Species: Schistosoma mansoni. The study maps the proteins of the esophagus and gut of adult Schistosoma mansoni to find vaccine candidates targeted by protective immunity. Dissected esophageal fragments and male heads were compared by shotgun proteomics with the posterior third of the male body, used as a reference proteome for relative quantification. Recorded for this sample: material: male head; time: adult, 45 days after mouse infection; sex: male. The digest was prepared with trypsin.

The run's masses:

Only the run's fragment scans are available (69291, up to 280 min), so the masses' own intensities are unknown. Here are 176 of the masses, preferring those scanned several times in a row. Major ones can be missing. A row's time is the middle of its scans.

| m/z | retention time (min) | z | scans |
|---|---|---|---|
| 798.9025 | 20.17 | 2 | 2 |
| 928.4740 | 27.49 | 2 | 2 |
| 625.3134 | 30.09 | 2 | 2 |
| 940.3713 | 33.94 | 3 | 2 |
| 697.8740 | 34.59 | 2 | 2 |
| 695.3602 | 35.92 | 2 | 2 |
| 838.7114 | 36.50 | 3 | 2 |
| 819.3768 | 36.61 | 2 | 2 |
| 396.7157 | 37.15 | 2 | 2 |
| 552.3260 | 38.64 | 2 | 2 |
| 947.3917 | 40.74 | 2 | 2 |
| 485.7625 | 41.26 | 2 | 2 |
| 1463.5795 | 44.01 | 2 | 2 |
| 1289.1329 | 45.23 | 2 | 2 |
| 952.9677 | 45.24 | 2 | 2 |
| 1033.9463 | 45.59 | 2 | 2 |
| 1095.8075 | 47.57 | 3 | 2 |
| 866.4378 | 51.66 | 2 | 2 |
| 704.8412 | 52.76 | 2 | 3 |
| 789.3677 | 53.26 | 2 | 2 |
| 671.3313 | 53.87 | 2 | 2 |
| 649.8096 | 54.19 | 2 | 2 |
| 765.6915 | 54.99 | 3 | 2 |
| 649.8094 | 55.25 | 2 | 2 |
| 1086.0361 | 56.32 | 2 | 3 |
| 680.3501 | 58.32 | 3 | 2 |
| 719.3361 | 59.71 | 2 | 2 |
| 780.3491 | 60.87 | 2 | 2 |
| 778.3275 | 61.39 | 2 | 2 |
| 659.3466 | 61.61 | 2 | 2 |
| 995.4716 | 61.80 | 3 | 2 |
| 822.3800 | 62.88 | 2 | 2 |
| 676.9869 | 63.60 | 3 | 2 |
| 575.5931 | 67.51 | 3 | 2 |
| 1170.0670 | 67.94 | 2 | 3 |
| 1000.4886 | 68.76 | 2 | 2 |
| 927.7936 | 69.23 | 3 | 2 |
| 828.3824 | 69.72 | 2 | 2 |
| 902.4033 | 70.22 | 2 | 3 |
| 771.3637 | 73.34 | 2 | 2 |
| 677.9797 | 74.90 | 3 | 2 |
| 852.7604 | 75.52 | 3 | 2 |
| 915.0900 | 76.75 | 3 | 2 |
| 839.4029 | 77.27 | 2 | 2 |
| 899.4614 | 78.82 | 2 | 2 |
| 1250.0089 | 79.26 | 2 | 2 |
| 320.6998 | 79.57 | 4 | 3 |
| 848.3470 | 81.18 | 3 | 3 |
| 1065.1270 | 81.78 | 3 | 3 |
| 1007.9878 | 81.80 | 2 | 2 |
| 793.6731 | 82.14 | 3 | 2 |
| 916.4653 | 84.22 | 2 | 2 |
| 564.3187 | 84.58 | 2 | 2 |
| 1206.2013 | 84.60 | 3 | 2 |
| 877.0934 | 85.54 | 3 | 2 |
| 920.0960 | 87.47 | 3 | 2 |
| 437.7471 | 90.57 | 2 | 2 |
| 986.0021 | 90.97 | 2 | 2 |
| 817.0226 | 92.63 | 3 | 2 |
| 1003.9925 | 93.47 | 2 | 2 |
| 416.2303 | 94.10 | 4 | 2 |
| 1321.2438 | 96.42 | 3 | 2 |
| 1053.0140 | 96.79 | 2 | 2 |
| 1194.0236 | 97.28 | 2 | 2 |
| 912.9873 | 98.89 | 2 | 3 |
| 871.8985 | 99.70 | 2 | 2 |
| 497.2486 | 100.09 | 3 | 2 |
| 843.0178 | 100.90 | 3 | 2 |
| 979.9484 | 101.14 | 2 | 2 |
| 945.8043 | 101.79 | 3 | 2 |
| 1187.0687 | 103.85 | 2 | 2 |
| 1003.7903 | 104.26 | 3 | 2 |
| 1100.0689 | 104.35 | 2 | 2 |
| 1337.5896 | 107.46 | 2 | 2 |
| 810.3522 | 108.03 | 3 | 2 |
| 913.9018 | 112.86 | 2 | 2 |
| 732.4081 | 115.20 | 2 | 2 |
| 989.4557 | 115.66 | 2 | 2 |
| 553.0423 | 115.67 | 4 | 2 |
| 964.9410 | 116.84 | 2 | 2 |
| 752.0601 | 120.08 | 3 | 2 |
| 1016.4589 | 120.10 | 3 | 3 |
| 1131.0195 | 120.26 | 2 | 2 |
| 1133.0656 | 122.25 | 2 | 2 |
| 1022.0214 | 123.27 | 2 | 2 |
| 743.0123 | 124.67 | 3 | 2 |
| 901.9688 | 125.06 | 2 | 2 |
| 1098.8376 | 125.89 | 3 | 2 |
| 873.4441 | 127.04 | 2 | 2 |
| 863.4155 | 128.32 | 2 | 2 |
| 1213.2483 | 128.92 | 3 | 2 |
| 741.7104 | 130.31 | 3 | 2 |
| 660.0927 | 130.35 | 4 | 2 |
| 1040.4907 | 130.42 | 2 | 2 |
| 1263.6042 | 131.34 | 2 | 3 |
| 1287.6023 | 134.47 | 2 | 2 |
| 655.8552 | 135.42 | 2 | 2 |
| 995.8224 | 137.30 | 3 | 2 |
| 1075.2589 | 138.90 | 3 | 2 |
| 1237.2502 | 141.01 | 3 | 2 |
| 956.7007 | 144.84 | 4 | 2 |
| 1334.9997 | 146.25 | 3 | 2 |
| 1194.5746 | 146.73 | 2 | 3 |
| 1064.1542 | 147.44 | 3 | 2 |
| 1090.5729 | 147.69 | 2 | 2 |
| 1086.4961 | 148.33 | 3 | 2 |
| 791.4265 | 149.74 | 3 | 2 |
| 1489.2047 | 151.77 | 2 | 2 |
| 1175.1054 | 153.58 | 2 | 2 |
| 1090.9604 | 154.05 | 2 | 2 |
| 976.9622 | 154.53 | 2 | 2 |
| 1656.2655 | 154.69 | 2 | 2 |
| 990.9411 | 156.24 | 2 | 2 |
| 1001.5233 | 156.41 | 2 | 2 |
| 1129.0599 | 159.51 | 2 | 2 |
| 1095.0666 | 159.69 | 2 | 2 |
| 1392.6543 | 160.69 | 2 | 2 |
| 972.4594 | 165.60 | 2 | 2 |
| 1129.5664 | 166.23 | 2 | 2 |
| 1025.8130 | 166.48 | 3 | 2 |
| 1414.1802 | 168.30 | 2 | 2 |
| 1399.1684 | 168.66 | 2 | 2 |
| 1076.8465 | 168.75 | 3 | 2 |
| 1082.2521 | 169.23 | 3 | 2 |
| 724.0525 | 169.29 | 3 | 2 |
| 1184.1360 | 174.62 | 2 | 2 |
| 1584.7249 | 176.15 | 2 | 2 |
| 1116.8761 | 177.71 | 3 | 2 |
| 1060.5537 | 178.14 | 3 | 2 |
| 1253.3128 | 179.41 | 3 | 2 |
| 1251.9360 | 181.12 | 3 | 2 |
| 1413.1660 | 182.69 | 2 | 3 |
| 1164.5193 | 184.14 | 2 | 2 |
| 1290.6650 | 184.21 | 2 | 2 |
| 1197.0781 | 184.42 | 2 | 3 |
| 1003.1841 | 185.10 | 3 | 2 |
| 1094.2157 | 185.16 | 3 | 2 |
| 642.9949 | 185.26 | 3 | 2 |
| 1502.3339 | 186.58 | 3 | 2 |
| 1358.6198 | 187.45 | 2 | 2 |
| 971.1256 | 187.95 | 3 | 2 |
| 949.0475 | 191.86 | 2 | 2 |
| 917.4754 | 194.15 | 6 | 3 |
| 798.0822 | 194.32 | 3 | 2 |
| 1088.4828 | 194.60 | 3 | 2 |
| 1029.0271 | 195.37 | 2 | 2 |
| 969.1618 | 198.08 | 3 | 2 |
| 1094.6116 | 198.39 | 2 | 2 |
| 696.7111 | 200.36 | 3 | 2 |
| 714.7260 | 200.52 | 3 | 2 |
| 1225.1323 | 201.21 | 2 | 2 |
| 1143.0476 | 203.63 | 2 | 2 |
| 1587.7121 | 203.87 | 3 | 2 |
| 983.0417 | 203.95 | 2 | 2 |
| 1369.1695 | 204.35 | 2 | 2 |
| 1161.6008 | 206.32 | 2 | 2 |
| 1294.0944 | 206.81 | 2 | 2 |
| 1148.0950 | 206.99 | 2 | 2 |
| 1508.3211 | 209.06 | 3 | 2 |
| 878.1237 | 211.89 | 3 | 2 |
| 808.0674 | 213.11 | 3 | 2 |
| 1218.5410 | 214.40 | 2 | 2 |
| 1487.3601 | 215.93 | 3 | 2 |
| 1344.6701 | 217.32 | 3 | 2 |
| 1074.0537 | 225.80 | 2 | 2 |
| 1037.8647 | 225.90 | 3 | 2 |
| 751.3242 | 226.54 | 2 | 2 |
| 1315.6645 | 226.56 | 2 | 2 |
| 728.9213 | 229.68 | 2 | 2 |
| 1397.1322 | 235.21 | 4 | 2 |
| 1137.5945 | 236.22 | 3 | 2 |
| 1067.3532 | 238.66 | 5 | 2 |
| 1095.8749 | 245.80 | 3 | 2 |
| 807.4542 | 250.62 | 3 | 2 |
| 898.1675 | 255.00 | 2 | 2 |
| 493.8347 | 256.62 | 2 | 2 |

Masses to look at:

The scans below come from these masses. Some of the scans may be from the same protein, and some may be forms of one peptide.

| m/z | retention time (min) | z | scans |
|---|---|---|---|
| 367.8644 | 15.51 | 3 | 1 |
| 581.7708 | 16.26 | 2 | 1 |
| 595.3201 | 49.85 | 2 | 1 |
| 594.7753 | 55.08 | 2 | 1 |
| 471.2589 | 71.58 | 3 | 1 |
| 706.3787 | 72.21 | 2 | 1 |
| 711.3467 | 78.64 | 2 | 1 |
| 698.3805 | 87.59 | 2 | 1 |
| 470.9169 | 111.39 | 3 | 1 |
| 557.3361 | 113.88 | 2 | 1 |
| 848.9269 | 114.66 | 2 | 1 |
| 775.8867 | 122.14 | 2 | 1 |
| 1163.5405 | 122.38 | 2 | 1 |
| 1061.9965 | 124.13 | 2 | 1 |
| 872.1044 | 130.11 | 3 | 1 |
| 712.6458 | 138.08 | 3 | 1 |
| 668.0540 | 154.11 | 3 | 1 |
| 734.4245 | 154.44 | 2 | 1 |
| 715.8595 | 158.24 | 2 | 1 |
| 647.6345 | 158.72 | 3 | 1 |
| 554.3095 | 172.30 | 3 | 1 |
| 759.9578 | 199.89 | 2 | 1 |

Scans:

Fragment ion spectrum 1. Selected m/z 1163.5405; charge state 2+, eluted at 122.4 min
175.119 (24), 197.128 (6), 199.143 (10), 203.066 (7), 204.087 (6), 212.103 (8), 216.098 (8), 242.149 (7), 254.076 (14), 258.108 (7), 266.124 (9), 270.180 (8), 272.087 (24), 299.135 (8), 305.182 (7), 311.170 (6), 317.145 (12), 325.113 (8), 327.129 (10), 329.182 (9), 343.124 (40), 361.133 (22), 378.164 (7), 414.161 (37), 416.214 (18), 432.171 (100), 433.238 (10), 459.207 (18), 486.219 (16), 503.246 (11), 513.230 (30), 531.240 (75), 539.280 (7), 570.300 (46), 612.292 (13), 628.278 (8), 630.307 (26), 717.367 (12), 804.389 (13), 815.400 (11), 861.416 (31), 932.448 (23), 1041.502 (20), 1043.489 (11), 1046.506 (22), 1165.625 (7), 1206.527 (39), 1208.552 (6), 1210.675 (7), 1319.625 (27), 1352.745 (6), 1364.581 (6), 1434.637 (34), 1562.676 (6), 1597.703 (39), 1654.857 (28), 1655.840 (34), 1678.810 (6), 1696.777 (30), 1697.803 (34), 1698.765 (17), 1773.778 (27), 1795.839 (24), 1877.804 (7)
Fragment annotation: 199.143 is internal VV, 203.066 is b2, 216.098 is internal AGS, 242.149 is internal AAV, 266.124 is internal HQ, 270.180 is internal AVV, 272.087 is b3-H2O, 305.182 is y3, 317.145 is internal SSAA, 329.182 is internal SAAV, 343.124 is b4-H2O, 361.133 is b4, 378.164 is internal VYD, 414.161 is b5-H2O, 416.214 is y4-NH3, 432.171 is b5, 433.238 is y4, 503.246 is a6, 513.230 is b6-H2O, 531.240 is b6, 570.300 is y5, 612.292 is b7-H2O, 630.307 is b7, 717.367 is y6, 804.389 is y7, 861.416 is y8, 932.448 is y9, 1046.506 is y10, 1206.527 is y11, 1319.625 is y12, 1434.637 is y13, 1597.703 is y14, 1696.777 is y15, 1795.839 is y16
Sequence: DSSAAVVVYDIC[+57.0215]NAGSFHQASK
Match confidence: high
Source protein: Rab6, putative (A0A3Q0KRS3)

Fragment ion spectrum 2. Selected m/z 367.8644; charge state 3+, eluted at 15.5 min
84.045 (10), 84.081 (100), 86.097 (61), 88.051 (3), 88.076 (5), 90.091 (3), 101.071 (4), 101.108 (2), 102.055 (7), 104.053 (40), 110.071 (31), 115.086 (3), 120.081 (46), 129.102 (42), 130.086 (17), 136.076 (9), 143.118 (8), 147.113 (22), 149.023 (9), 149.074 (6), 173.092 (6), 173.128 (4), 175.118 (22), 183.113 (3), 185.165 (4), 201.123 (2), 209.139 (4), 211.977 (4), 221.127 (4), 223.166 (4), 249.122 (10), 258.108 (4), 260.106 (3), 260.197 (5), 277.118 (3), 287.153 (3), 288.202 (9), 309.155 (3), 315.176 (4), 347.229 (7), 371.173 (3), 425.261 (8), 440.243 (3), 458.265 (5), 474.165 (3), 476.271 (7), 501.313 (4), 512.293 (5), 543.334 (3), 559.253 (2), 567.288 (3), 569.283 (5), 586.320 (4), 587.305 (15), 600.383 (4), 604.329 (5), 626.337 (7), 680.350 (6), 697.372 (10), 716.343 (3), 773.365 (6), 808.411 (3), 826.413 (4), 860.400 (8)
Fragment annotation: 84.045 is immonium E-H2O, 84.081 is immonium K-NH3, 86.097 is immonium L/I, 101.108 is a1, 102.055 is immonium E, 110.071 is immonium H, 120.081 is immonium F, 175.118 is y1, 288.202 is y2, 425.261 is y3, 512.293 is y4, 626.337 is y5, 680.350 is y6-NH3, 697.372 is y6, 808.411 is y7-H2O, 826.413 is y7
Sequence: KFEANSHLR
Match confidence: high
Source protein: DUF2013 domain-containing protein (A0A3Q0KL88)

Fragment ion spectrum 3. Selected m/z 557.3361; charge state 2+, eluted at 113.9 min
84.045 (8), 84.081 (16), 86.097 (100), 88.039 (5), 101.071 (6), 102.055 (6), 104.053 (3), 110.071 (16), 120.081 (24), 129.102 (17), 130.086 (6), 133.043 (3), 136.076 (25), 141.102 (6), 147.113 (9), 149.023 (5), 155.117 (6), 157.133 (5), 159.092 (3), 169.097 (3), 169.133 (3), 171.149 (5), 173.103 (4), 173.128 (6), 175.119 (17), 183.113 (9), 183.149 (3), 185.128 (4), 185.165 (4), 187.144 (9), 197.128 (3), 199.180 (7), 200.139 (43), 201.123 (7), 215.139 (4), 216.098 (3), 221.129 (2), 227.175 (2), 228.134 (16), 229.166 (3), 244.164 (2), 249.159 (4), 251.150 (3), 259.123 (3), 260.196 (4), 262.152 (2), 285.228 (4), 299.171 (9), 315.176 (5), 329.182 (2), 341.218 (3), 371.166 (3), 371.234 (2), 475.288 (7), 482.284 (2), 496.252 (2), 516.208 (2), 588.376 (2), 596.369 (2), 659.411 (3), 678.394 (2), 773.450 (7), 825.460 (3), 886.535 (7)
Fragment annotation: 84.045 is immonium Q-NH3, 84.081 is immonium K-NH3, 86.097 is immonium L/I, 101.071 is immonium Q, 129.102 is y1-H2O, 130.086 is y1-NH3, 147.113 is y1, 157.133 is internal AL-CO, 173.128 is internal LS-CO, 183.113 is internal LS-H2O, 185.128 is internal AL, 199.180 is internal II-CO, 200.139 is a2, 201.123 is internal LS, 216.098 is internal SQ, 227.175 is internal II, 228.134 is b2, 260.196 is y2, 299.171 is internal INA, 329.182 is internal LSQ, 341.218 is b3, 371.234 is y3-NH3, 475.288 is y4, 588.376 is y5, 659.411 is y6, 773.450 is y7, 886.535 is y8
Sequence: NIINALSQLK
Match confidence: high
Source protein: Saposin containing protein (G4LVS4)

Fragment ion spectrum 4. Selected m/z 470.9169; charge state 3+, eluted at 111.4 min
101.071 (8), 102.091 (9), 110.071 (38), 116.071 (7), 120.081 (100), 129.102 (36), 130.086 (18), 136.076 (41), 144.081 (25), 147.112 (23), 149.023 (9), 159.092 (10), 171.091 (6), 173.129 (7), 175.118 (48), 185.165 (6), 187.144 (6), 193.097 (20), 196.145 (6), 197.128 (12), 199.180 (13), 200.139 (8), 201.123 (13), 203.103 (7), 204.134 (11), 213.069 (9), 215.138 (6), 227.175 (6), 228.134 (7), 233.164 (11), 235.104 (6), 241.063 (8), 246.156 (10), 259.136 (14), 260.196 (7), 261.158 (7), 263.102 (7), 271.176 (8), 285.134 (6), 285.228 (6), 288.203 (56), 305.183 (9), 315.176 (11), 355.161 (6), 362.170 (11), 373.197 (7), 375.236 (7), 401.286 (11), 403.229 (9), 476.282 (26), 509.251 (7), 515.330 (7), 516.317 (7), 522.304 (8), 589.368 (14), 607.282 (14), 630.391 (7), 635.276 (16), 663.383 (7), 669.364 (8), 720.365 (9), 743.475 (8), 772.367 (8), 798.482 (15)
Fragment annotation: 120.081 is immonium F, 175.118 is y1, 235.104 is b2, 271.176 is y2-NH3, 288.203 is y2, 373.197 is b3-H2O, 403.229 is y3, 516.317 is y4, 607.282 is a5, 635.276 is b5, 663.383 is y5
Sequence: FSRDEIFLDIR
Match confidence: high
Source protein: DUF2013 domain-containing protein (A0A3Q0KL88)

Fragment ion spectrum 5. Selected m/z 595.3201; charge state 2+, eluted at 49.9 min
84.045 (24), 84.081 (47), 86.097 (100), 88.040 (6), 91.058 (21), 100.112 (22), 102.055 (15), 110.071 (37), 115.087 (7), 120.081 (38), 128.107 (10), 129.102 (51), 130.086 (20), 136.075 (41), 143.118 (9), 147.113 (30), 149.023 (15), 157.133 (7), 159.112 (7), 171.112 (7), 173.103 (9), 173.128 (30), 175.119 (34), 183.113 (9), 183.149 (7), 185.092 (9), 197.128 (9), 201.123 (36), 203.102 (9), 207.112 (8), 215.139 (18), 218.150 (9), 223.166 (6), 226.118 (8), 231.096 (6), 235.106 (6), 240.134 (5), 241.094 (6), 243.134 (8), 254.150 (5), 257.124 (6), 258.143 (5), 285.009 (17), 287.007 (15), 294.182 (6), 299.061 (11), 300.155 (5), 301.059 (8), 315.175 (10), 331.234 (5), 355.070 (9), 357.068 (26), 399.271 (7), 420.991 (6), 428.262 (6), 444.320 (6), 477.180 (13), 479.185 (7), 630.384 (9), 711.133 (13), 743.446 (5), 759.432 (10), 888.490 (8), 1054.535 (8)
Fragment annotation: 84.045 is immonium E-H2O, 84.081 is immonium K-NH3, 86.097 is immonium L/I, 102.055 is immonium E, 129.102 is y1-H2O, 130.086 is y1-NH3, 147.113 is y1, 173.128 is a2, 183.113 is b2-H2O, 201.123 is b2, 218.150 is y2, 300.155 is internal GEL, 331.234 is y3, 444.320 is y4, 630.384 is y6, 759.432 is y7
Sequence: VTTEEGELLAK
Match confidence: high
Source protein: Rab6, putative (A0A3Q0KRS3)

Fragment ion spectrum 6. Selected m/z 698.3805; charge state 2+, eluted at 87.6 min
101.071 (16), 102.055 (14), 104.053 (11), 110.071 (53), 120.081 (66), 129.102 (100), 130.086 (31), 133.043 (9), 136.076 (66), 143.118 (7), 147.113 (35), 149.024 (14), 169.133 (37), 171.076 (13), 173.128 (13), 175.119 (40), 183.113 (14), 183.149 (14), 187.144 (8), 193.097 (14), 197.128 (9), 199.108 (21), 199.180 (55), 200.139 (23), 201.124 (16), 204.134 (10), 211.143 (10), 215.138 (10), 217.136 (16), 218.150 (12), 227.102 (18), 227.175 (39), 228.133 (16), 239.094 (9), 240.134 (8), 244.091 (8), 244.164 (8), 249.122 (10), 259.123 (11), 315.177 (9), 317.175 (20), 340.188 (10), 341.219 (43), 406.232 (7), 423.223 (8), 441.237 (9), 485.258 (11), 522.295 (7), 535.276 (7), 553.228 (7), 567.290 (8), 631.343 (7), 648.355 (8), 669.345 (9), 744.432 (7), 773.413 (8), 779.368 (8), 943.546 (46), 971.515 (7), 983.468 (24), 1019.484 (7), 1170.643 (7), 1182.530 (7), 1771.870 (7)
Fragment annotation: 102.055 is immonium E, 104.053 is immonium M, 120.081 is immonium F, 129.102 is y1-H2O, 130.086 is y1-NH3, 147.113 is y1, 200.139 is y2-H2O, 201.124 is y2-NH3, 218.150 is y2, 406.232 is y4, 535.276 is y5, 648.355 is y6
Sequence: KLEVMFIETSAK
Match confidence: fairly high
Source protein: Rab6, putative (A0A3Q0KRS3)

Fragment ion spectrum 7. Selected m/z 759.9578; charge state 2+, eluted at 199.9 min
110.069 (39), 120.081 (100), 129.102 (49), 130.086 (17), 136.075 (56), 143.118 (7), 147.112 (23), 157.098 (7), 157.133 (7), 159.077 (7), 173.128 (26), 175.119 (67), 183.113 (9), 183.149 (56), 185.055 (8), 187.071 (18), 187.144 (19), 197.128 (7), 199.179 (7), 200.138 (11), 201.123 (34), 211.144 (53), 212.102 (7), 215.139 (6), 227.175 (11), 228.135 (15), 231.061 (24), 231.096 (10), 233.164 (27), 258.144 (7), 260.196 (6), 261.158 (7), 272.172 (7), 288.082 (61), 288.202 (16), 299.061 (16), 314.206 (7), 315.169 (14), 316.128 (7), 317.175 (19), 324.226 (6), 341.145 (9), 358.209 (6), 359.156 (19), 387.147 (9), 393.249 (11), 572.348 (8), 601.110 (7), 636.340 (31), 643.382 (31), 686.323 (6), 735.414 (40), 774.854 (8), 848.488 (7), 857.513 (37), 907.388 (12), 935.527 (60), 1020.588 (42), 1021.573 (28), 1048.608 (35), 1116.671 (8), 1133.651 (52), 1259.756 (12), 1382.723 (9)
Fragment annotation: 120.081 is immonium F, 136.075 is immonium Y, 175.119 is y1, 233.164 is a2, 261.158 is b2, 314.206 is internal LLS, 324.226 is internal LPL, 358.209 is b3, 572.348 is y10-H2O²⁺, 636.340 is y5, 735.414 is y6, 848.488 is y7, 935.527 is y8, 1048.608 is y9
Sequence: FLPLLSLVGLYQR
Match confidence: high
Source protein: DUF2013 domain-containing protein (A0A3Q0KL88)
Another precursor seems to contribute: DDGVLYTIAGNLLR, charge 2, m/z 760.41; its peaks: 231.061 is b2, 288.082 is b3, 288.202 is y2, 387.147 is b4, 643.382 is y6, 857.513 is y8

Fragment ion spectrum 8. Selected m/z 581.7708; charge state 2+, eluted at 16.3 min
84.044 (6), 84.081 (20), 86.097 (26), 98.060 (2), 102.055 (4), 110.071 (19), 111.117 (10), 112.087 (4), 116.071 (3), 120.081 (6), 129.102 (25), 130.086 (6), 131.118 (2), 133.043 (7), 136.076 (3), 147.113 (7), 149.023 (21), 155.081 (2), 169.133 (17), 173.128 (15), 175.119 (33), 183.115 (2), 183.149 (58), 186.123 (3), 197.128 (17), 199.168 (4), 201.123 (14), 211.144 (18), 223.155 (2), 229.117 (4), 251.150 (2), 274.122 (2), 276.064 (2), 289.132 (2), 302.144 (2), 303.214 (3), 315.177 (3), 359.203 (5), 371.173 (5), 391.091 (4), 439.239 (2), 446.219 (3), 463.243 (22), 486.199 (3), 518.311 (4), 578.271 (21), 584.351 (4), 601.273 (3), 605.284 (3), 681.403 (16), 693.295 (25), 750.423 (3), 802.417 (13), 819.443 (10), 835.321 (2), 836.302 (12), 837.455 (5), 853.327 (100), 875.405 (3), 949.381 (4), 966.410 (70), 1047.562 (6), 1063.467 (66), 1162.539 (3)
Fragment annotation: 84.081 is immonium K-NH3, 86.097 is immonium L/I, 112.087 is immonium R-NH3, 133.043 is immonium C(cam), 169.133 is a2, 175.119 is y1, 183.149 is internal PL-CO, 197.128 is b2, 211.144 is internal PL, 274.122 is internal LC[+57.0215], 276.064 is internal C[+57.0215]D, 289.132 is internal C[+57.0215]K, 303.214 is y2, 371.173 is internal PLC[+57.0215], 391.091 is internal C[+57.0215]DD, 446.219 is y3-NH3, 463.243 is y3, 486.199 is b8-NH3²⁺, 578.271 is y4, 693.295 is y5, 835.321 is y6-H2O, 836.302 is y6-NH3, 853.327 is y6, 949.381 is y7-NH3, 966.410 is y7, 1063.467 is y8, 1162.539 is parent
Sequence: VPLC[+57.0215]DDC[+57.0215]KR
Match confidence: high
Source protein: Saposin containing protein (G4LVS4)

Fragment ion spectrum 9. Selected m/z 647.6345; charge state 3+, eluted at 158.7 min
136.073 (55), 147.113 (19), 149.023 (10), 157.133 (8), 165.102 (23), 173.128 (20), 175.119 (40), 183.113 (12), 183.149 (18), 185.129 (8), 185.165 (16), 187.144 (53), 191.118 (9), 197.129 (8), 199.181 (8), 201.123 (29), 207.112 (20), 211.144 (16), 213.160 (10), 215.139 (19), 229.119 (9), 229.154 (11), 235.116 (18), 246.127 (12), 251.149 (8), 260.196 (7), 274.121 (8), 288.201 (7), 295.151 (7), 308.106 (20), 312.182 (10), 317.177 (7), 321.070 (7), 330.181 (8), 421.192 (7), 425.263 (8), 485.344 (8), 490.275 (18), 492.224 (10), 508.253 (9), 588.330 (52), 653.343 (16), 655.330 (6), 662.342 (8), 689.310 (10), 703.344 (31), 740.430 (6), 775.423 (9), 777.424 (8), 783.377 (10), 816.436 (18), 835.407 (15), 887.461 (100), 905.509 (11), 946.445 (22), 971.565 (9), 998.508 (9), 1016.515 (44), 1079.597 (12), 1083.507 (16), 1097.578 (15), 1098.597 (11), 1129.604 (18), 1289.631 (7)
Fragment annotation: 136.073 is immonium Y, 157.133 is internal LA-CO, 175.119 is y1, 185.129 is internal LA, 201.123 is internal LD-CO, 229.119 is internal LD, 246.127 is internal C[+57.0215]L-CO, 251.149 is internal LH, 274.121 is internal C[+57.0215]L, 295.151 is y2-NH3, 308.106 is b2, 312.182 is y2, 321.070 is internal C[+57.0215]C[+57.0215], 421.192 is b3, 425.263 is y3, 492.224 is b4, 588.330 is y4, 703.344 is y5, 816.436 is y6, 887.461 is y7, 998.508 is y8-H2O, 1016.515 is y8, 1129.604 is y9, 1289.631 is y10
Sequence: FC[+57.0215]LAC[+57.0215]C[+57.0215]IEALDYLHR
Match confidence: high
Source protein: cGMP-dependent protein kinase 1 (cGK1, E7BBH9)

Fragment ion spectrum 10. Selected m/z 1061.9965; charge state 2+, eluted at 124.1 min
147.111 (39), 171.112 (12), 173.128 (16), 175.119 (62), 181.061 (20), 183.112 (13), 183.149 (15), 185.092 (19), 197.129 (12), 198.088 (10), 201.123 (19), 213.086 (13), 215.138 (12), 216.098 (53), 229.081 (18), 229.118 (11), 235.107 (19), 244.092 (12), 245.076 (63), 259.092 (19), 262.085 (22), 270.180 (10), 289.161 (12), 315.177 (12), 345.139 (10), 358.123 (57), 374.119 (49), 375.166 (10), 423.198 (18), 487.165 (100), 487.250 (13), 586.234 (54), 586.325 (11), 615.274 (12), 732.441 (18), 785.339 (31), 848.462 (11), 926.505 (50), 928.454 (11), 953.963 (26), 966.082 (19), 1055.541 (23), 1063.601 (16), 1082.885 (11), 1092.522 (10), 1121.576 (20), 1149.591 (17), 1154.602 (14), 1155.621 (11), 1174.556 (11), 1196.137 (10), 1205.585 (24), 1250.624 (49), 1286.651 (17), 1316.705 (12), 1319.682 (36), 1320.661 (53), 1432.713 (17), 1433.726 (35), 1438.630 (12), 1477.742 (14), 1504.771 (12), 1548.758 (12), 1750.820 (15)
Fragment annotation: 147.111 is y1, 198.088 is b2-H2O, 216.098 is b2, 345.139 is b3, 1205.585 is y10-NH3, 1319.682 is y11
Sequence: SQETPTC[+57.0215]PNC[+57.0215]LSVLNQFK
Match confidence: low
Source protein: Saposin containing protein (G4LVS4), if the peptide is right

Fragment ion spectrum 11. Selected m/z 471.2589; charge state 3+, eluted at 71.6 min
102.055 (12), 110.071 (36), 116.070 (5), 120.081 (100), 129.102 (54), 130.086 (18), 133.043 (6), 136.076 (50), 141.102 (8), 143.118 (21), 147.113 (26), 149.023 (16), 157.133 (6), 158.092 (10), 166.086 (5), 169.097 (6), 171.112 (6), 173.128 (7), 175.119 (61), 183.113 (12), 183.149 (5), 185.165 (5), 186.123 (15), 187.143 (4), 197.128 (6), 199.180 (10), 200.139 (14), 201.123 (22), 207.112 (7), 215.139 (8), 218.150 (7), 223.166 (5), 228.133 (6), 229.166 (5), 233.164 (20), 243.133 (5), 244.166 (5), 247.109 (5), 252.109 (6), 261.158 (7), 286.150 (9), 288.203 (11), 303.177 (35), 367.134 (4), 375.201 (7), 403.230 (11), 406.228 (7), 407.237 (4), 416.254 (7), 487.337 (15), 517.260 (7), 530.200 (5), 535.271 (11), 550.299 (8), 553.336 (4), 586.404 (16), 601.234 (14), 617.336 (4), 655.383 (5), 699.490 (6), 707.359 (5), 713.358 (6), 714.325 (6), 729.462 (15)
Compared with scan 6, this peptide measures about 16.01 Da heavier. Shared peaks include that scan's y1, y2, y4 and y5.
Fragment annotation: 102.055 is immonium E, 120.081 is immonium F, 129.102 is y1-H2O, 130.086 is y1-NH3, 147.113 is y1, 200.139 is y2-H2O, 201.123 is y2-NH3, 218.150 is y2, 406.228 is y4, 517.260 is y5-H2O, 535.271 is y5, 553.336 is b5-CH4SO, 617.336 is b5
Sequence: KLEVM[+15.9949]FIETSAK
Match confidence: fairly high
Source protein: Rab6, putative (A0A3Q0KRS3)
Another precursor seems to contribute: NHDYAIIVALKR, charge 3, m/z 471.60; its peaks: 175.119 is y1, 252.109 is b2, 367.134 is b3, 487.337 is y4, 530.200 is b4, 586.404 is y5, 601.234 is b5, 699.490 is y6, 714.325 is b6

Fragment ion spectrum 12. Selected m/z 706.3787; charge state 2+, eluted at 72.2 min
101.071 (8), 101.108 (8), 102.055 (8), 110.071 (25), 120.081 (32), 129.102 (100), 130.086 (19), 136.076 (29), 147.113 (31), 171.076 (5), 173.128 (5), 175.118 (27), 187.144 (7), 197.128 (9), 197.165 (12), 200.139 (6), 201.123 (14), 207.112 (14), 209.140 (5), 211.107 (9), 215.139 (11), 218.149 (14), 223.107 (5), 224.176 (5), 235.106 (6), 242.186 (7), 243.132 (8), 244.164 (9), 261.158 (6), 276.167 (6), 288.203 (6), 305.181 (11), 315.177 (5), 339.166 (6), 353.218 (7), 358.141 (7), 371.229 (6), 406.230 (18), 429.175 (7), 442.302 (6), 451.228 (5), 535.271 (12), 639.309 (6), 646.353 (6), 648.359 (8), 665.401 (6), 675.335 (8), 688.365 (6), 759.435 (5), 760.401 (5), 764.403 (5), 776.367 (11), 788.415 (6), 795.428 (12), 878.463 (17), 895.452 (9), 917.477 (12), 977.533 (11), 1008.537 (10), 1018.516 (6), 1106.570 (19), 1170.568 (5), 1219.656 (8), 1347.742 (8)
The same neutral mass as scan 11, in a different charge state. Shared peaks include that scan's y1, y2, y4 and y5.
Fragment annotation: 101.108 is a1, 102.055 is immonium E, 120.081 is immonium F, 129.102 is y1-H2O, 130.086 is y1-NH3, 147.113 is y1, 200.139 is y2-H2O, 201.123 is y2-NH3, 218.149 is y2, 224.176 is b2-H2O, 242.186 is b2, 305.181 is y3, 353.218 is b3-H2O, 371.229 is b3, 406.230 is y4, 535.271 is y5, 648.359 is y6, 764.403 is b6, 795.428 is y7, 878.463 is y8-CH4SO, 977.533 is y9-CH4SO, 1106.570 is y10-CH4SO, 1170.568 is y10, 1219.656 is y11-CH4SO
Sequence: KLEVM[+15.9949]FIETSAK
Match confidence: high
Source protein: Rab6, putative (A0A3Q0KRS3)

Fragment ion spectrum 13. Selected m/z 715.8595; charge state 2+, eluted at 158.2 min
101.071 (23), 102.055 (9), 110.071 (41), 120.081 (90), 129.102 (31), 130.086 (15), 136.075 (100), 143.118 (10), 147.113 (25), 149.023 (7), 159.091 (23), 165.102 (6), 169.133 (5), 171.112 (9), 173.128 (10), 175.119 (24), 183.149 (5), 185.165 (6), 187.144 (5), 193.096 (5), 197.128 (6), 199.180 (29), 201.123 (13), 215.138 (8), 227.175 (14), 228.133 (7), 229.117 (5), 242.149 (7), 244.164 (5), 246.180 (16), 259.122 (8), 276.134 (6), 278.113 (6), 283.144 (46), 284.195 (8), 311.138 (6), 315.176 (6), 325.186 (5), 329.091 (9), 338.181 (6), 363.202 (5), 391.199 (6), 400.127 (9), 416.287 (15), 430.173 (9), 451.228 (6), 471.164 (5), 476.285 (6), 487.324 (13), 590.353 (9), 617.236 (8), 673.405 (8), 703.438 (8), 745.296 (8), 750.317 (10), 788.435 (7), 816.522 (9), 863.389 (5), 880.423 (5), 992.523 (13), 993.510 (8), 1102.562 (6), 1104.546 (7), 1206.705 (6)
Fragment annotation: 101.071 is immonium Q, 120.081 is immonium F, 129.102 is y1-H2O, 130.086 is y1-NH3, 136.075 is immonium Y, 143.118 is internal GI-CO, 147.113 is y1, 159.091 is immonium W, 171.112 is internal GI, 242.149 is internal AGI, 246.180 is y2, 276.134 is internal FQ, 283.144 is a2, 311.138 is b2, 416.287 is y4, 430.173 is internal DWAG, 487.324 is y5, 673.405 is y6, 788.435 is y7, 992.523 is y9, 1102.562 is y10-H2O
Sequence: YFQGFDWAGIVK
Match confidence: high
Source protein: cGMP-dependent protein kinase 1 (cGK1, E7BBH9)

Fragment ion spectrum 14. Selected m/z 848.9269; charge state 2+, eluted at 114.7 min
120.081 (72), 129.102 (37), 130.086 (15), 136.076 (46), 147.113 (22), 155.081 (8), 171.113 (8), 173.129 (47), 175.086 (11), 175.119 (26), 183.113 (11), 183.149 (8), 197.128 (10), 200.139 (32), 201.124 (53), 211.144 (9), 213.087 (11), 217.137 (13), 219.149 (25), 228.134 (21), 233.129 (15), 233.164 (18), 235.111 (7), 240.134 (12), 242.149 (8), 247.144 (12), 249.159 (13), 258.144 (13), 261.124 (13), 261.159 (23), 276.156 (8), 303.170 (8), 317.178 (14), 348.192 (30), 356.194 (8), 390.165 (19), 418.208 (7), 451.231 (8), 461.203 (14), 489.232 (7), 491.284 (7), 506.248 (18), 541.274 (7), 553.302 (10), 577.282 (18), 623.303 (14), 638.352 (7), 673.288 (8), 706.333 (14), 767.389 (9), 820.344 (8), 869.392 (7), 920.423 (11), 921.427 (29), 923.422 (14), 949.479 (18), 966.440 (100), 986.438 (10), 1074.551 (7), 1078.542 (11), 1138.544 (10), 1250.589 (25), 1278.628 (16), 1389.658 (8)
Fragment annotation: 120.081 is immonium F, 129.102 is y1-H2O, 130.086 is y1-NH3, 136.076 is immonium Y, 147.113 is y1, 173.129 is a2, 183.113 is b2-H2O, 183.149 is internal IP-CO, 200.139 is internal NI-CO, 201.124 is b2, 211.144 is internal IP, 219.149 is internal FV-CO, 228.134 is internal NI, 233.129 is internal PY-CO, 233.164 is internal IF-CO, 247.144 is internal FV, 258.144 is y2-H2O, 261.124 is internal PY, 261.159 is internal IF, 276.156 is y2, 348.192 is b3, 390.165 is internal PYE, 418.208 is internal FVGN, 461.203 is internal PYEA, 506.248 is y4, 577.282 is y5, 706.333 is y6, 869.392 is y7, 966.440 is y8, 1250.589 is y11
Sequence: SIFVGNIPYEATEEK
Match confidence: high
Source protein: Putative rna recognition motif containing protein (G4VFB6)

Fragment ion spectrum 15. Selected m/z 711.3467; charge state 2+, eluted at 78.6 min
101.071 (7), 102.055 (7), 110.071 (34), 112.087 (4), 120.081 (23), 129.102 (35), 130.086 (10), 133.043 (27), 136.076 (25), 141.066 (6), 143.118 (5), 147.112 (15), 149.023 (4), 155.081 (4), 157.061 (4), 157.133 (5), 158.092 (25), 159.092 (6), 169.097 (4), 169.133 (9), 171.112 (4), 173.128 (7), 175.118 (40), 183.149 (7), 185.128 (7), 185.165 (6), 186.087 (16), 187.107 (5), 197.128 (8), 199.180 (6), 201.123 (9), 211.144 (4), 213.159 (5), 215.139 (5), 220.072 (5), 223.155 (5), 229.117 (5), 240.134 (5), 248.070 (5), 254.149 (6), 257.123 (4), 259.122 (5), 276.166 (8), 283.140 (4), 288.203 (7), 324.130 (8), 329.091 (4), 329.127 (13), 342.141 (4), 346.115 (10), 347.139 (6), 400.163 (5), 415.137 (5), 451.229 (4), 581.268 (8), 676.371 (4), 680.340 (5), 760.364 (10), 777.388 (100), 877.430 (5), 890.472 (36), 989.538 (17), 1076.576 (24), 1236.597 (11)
Fragment annotation: 112.087 is immonium R-NH3, 133.043 is immonium C(cam), 136.076 is immonium Y, 158.092 is a2, 169.097 is internal SV-H2O, 169.133 is internal PV-CO, 175.118 is y1, 183.149 is internal LP-CO, 185.165 is internal VL-CO, 186.087 is b2, 187.107 is internal SV, 197.128 is internal PV, 211.144 is internal LP, 213.159 is internal VL, 248.070 is internal C[+57.0215]S, 254.149 is internal PVG, 329.091 is b3-NH3, 329.127 is internal C[+57.0215]SV-H2O, 346.115 is b3, 347.139 is internal C[+57.0215]SV, 415.137 is b4-H2O, 581.268 is y5, 680.340 is y6, 760.364 is y7-NH3, 777.388 is y7, 890.472 is y8, 989.538 is y9, 1076.576 is y10, 1236.597 is y11
Sequence: NAC[+57.0215]SVLPVGYADR
Match confidence: high
Source protein: Saposin containing protein (G4LVS4)

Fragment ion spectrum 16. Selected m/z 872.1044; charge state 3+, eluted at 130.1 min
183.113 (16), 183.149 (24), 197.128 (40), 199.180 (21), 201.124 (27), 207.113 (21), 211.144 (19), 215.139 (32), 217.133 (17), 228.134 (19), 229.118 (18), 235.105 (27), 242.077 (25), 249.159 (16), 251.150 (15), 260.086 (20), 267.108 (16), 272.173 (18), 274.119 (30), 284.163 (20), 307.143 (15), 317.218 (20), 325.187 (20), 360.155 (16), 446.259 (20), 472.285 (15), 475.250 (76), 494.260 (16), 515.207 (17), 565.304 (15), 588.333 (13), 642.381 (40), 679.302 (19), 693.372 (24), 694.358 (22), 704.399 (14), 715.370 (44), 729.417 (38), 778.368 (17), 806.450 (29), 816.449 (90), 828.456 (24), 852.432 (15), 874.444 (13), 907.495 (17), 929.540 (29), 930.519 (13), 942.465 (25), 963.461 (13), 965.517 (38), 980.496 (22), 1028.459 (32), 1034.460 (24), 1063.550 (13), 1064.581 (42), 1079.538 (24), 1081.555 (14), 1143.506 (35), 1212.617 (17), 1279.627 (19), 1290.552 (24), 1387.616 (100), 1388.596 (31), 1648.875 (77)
Fragment annotation: 284.163 is internal SPV, 317.218 is y3, 446.259 is y4, 565.304 is b5, 642.381 is y6, 693.372 is b6, 729.417 is y7, 806.450 is b7, 816.449 is y8, 907.495 is b8, 929.540 is y9, 1063.550 is b10-H2O, 1081.555 is b10
Sequence: SVLHQQLTSSWDDSTLSSPVEGLK
Match confidence: fairly high
Source protein: cGMP-dependent protein kinase 1 (cGK1, E7BBH9)

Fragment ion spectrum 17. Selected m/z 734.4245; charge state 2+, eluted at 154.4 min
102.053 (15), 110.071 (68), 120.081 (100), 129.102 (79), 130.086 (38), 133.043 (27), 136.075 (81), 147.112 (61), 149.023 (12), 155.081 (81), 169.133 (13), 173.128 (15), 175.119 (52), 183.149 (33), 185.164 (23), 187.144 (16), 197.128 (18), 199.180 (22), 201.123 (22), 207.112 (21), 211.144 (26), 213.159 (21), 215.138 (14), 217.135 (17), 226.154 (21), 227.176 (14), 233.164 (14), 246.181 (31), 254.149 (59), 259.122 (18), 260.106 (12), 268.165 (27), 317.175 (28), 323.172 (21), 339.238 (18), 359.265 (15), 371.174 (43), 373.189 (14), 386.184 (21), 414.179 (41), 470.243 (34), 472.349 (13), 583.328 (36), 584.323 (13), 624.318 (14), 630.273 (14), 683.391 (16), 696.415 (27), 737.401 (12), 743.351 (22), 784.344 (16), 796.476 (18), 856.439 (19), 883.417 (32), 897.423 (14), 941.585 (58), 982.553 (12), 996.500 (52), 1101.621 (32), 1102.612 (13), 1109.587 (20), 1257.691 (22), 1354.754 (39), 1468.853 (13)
Fragment annotation: 129.102 is y1-H2O, 130.086 is y1-NH3, 133.043 is immonium C(cam), 147.112 is y1, 183.149 is a2, 211.144 is b2, 246.181 is y2, 254.149 is internal PGV, 268.165 is b3, 359.265 is y3, 371.174 is internal C[+57.0215]PL, 373.189 is internal LC[+57.0215]V, 414.179 is internal PGVC[+57.0215], 470.243 is internal VC[+57.0215]PL, 472.349 is y4, 583.328 is internal PLC[+57.0215]VL, 624.318 is b6, 696.415 is internal PLC[+57.0215]VLL, 737.401 is b7, 897.423 is b8, 941.585 is y8, 996.500 is b9, 1101.621 is y9, 1109.587 is b10, 1354.754 is y12
Sequence: IPGVC[+57.0215]PLC[+57.0215]VLLVK
Match confidence: high
Source protein: Saposin containing protein (G4LVS4)

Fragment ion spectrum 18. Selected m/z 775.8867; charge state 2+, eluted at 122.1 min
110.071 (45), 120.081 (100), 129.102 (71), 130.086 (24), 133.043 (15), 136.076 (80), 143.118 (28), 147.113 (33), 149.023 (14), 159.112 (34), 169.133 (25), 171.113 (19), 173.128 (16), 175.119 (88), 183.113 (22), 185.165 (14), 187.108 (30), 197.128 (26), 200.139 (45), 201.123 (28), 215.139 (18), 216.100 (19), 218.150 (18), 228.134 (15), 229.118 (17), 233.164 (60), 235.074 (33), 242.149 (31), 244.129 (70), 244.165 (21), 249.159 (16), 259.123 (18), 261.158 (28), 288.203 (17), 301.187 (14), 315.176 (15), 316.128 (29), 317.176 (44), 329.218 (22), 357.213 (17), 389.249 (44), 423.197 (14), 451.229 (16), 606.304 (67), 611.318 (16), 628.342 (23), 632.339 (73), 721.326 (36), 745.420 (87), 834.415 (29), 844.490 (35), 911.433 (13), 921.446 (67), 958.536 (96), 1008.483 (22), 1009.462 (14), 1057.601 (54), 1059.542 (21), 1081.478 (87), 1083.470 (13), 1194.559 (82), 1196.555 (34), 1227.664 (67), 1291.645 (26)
Fragment annotation: 133.043 is immonium C(cam), 159.112 is a2, 175.119 is y1, 187.108 is b2, 244.129 is b3, 288.203 is y2, 329.218 is a4, 357.213 is b4, 606.304 is y5, 721.326 is y6, 834.415 is y7, 921.446 is y8, 1081.478 is y9, 1194.559 is y10
Sequence: SVGILC[+57.0215]SLDSAC[+57.0215]IR
Match confidence: high
Source protein: DUF2013 domain-containing protein (A0A3Q0KL88)
Another precursor seems to contribute: FISM[+15.9949]VNVLGADTLR, charge 2, m/z 776.42; its peaks: 261.158 is b2, 389.249 is y3, 632.339 is y6, 745.420 is y7, 844.490 is y8, 958.536 is y9, 1057.601 is y10

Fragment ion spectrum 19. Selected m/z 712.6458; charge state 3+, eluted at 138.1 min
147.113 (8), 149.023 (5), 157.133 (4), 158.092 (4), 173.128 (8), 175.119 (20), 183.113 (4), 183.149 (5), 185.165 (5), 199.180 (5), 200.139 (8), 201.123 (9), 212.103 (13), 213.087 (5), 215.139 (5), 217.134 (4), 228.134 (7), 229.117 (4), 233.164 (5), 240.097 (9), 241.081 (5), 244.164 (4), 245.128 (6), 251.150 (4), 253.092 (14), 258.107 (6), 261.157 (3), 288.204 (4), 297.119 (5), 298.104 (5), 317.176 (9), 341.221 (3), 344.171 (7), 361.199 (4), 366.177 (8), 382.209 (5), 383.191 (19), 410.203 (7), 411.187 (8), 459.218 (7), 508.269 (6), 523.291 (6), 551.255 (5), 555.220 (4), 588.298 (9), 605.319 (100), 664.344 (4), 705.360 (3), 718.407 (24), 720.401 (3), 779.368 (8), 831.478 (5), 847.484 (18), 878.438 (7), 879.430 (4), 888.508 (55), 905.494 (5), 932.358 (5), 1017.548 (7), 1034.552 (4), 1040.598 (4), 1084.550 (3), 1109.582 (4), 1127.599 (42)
Fragment annotation: nothing assigned
Sequence: not identified

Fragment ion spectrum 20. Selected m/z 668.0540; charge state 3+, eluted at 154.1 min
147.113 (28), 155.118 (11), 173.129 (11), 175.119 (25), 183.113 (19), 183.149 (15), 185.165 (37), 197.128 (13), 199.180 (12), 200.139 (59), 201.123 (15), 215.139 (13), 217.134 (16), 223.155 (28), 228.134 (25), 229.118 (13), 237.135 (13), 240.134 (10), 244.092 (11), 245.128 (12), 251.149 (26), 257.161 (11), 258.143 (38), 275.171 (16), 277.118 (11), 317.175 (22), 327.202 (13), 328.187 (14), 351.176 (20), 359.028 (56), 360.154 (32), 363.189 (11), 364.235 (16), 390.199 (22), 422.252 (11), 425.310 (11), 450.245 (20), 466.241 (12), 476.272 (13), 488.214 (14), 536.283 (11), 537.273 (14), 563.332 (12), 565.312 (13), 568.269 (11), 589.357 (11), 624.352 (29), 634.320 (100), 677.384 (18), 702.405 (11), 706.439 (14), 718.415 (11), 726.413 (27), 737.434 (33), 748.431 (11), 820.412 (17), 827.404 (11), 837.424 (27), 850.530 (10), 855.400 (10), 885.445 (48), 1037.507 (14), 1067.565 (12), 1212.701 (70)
Fragment annotation: 147.113 is y1, 200.139 is a2, 228.134 is b2, 258.143 is y2-H2O, 327.202 is b3, 351.176 is internal NVH, 363.189 is y3, 364.235 is internal ILH, 450.245 is internal VNVH, 476.272 is y4, 589.357 is y5, 624.352 is internal PYILH, 677.384 is b6, 726.413 is y6, 737.434 is internal PYILHI, 1212.701 is y10
Sequence: NLVNVHIPYILHIISEK
Match confidence: high
Source protein: Saposin containing protein (G4LVS4)

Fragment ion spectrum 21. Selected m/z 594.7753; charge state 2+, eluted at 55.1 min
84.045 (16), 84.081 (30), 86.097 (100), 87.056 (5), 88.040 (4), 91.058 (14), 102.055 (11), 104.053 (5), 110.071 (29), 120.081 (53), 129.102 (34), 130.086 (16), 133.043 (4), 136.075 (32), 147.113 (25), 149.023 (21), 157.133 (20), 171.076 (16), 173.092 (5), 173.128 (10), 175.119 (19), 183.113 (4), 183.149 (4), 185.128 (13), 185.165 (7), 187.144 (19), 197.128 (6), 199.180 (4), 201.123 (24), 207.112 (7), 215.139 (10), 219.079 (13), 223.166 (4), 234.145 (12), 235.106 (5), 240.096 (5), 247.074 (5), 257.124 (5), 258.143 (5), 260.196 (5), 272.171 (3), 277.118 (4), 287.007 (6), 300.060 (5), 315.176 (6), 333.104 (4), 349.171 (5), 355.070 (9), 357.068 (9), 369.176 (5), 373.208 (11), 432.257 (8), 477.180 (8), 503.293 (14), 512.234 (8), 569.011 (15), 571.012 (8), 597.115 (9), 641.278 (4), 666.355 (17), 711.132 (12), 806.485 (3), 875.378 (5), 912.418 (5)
Fragment annotation: 84.045 is immonium E-H2O, 84.081 is immonium K-NH3, 86.097 is immonium L/I, 88.040 is immonium D, 102.055 is immonium E, 120.081 is immonium F, 129.102 is y1-H2O, 130.086 is y1-NH3, 136.075 is immonium Y, 147.113 is y1, 157.133 is a2, 185.128 is b2, 234.145 is y2, 349.171 is y3, 512.234 is y4, 641.278 is y5, 875.378 is y7
Sequence: LAESFEYDSK
Match confidence: high
Source protein: Aldedh domain-containing protein (A0A3Q0KEJ5)

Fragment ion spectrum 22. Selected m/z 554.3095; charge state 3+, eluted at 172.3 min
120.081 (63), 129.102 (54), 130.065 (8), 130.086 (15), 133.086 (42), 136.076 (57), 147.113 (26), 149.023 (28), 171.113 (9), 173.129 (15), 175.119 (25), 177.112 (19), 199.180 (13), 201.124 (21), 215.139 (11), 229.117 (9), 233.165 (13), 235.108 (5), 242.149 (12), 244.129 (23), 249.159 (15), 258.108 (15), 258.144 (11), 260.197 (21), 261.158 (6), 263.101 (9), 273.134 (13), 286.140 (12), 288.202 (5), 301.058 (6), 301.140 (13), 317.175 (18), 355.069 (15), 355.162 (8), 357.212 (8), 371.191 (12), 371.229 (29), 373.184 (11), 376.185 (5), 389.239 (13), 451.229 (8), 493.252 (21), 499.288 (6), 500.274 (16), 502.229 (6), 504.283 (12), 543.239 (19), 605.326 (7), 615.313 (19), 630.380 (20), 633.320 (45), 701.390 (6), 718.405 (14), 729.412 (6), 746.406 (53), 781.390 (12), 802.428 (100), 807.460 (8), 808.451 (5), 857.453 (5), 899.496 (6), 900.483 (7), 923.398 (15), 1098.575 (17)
Fragment annotation: 120.081 is immonium F, 129.102 is y1-H2O, 130.086 is y1-NH3, 147.113 is y1, 171.113 is internal IG, 201.124 is internal DI-CO, 229.117 is internal DI, 233.165 is internal FL-CO, 235.108 is internal DF-CO, 242.149 is internal IQ, 244.129 is b2, 258.108 is internal QE, 260.197 is y2, 261.158 is internal FL, 263.101 is internal DF, 286.140 is internal IGD, 371.191 is internal IQE, 371.229 is y3-H2O, 373.184 is b3-H2O, 376.185 is internal DFL, 389.239 is y3, 499.288 is y4-H2O, 500.274 is y4-NH3, 504.283 is b4, 605.326 is a5, 615.313 is b5-H2O, 630.380 is y5, 633.320 is b5, 746.406 is b6, 802.428 is y7
Sequence: KDFLELIGDIQELK
Match confidence: high
Source protein: cGMP-dependent protein kinase 1 (cGK1, E7BBH9)

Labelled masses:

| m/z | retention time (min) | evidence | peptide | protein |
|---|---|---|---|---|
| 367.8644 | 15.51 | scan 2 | KFEANSHLR | DUF2013 domain-containing protein (A0A3Q0KL88) |
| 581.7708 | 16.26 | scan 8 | VPLC[+57.0215]DDC[+57.0215]KR | Saposin containing protein (G4LVS4) |
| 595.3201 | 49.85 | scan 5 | VTTEEGELLAK | Rab6, putative (A0A3Q0KRS3) |
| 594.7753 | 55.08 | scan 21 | LAESFEYDSK | Aldedh domain-containing protein (A0A3Q0KEJ5) |
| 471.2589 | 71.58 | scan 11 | KLEVM[+15.9949]FIETSAK | Rab6, putative (A0A3Q0KRS3) |
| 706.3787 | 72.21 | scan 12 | KLEVM[+15.9949]FIETSAK | Rab6, putative (A0A3Q0KRS3) |
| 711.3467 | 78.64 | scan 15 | NAC[+57.0215]SVLPVGYADR | Saposin containing protein (G4LVS4) |
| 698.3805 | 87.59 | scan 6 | KLEVMFIETSAK | Rab6, putative (A0A3Q0KRS3) |
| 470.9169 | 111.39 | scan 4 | FSRDEIFLDIR | DUF2013 domain-containing protein (A0A3Q0KL88) |
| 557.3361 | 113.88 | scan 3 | NIINALSQLK | Saposin containing protein (G4LVS4) |
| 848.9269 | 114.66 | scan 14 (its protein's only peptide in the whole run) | SIFVGNIPYEATEEK | Putative rna recognition motif containing protein (G4VFB6) (rests on one peptide) |
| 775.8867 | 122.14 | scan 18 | SVGILC[+57.0215]SLDSAC[+57.0215]IR | DUF2013 domain-containing protein (A0A3Q0KL88) |
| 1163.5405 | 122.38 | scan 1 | DSSAAVVVYDIC[+57.0215]NAGSFHQASK | Rab6, putative (A0A3Q0KRS3) |
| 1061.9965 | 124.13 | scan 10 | SQETPTC[+57.0215]PNC[+57.0215]LSVLNQFK (uncertain) | Saposin containing protein (G4LVS4), if the peptide is right |
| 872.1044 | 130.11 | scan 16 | SVLHQQLTSSWDDSTLSSPVEGLK | cGK1 |
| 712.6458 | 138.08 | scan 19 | unknown | - |
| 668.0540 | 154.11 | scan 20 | NLVNVHIPYILHIISEK | Saposin containing protein (G4LVS4) |
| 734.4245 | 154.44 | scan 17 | IPGVC[+57.0215]PLC[+57.0215]VLLVK | Saposin containing protein (G4LVS4) |
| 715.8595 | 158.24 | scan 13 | YFQGFDWAGIVK | cGK1 |
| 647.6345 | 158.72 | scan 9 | FC[+57.0215]LAC[+57.0215]C[+57.0215]IEALDYLHR | cGK1 |
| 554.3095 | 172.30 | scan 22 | KDFLELIGDIQELK | cGK1 |
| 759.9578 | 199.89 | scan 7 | FLPLLSLVGLYQR | DUF2013 domain-containing protein (A0A3Q0KL88) |

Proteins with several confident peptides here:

- Scans 1, 5, 6, 11 and 12: 3 peptides of Rab6, putative (A0A3Q0KRS3). These scans cover residues 82-103 and 133-155 of its 205 residues.
- Scans 2, 4, 7 and 18: 4 peptides of DUF2013 domain-containing protein (A0A3Q0KL88). These scans cover residues 18-28, 264-276, 289-302 and 517-525 of its 676 residues.
- Scans 3, 8, 15, 17 and 20: 5 peptides of Saposin containing protein (G4LVS4). These scans cover residues 92-101, 130-138, 178-194, 352-364 and 496-508 of its 927 residues. Scan 10 may belong here too.
- Scans 9, 13, 16 and 22: 4 peptides of cGMP-dependent protein kinase 1 (cGK1, E7BBH9). These scans cover residues 290-313, 632-645, 825-839 and 982-993 of its 1034 residues.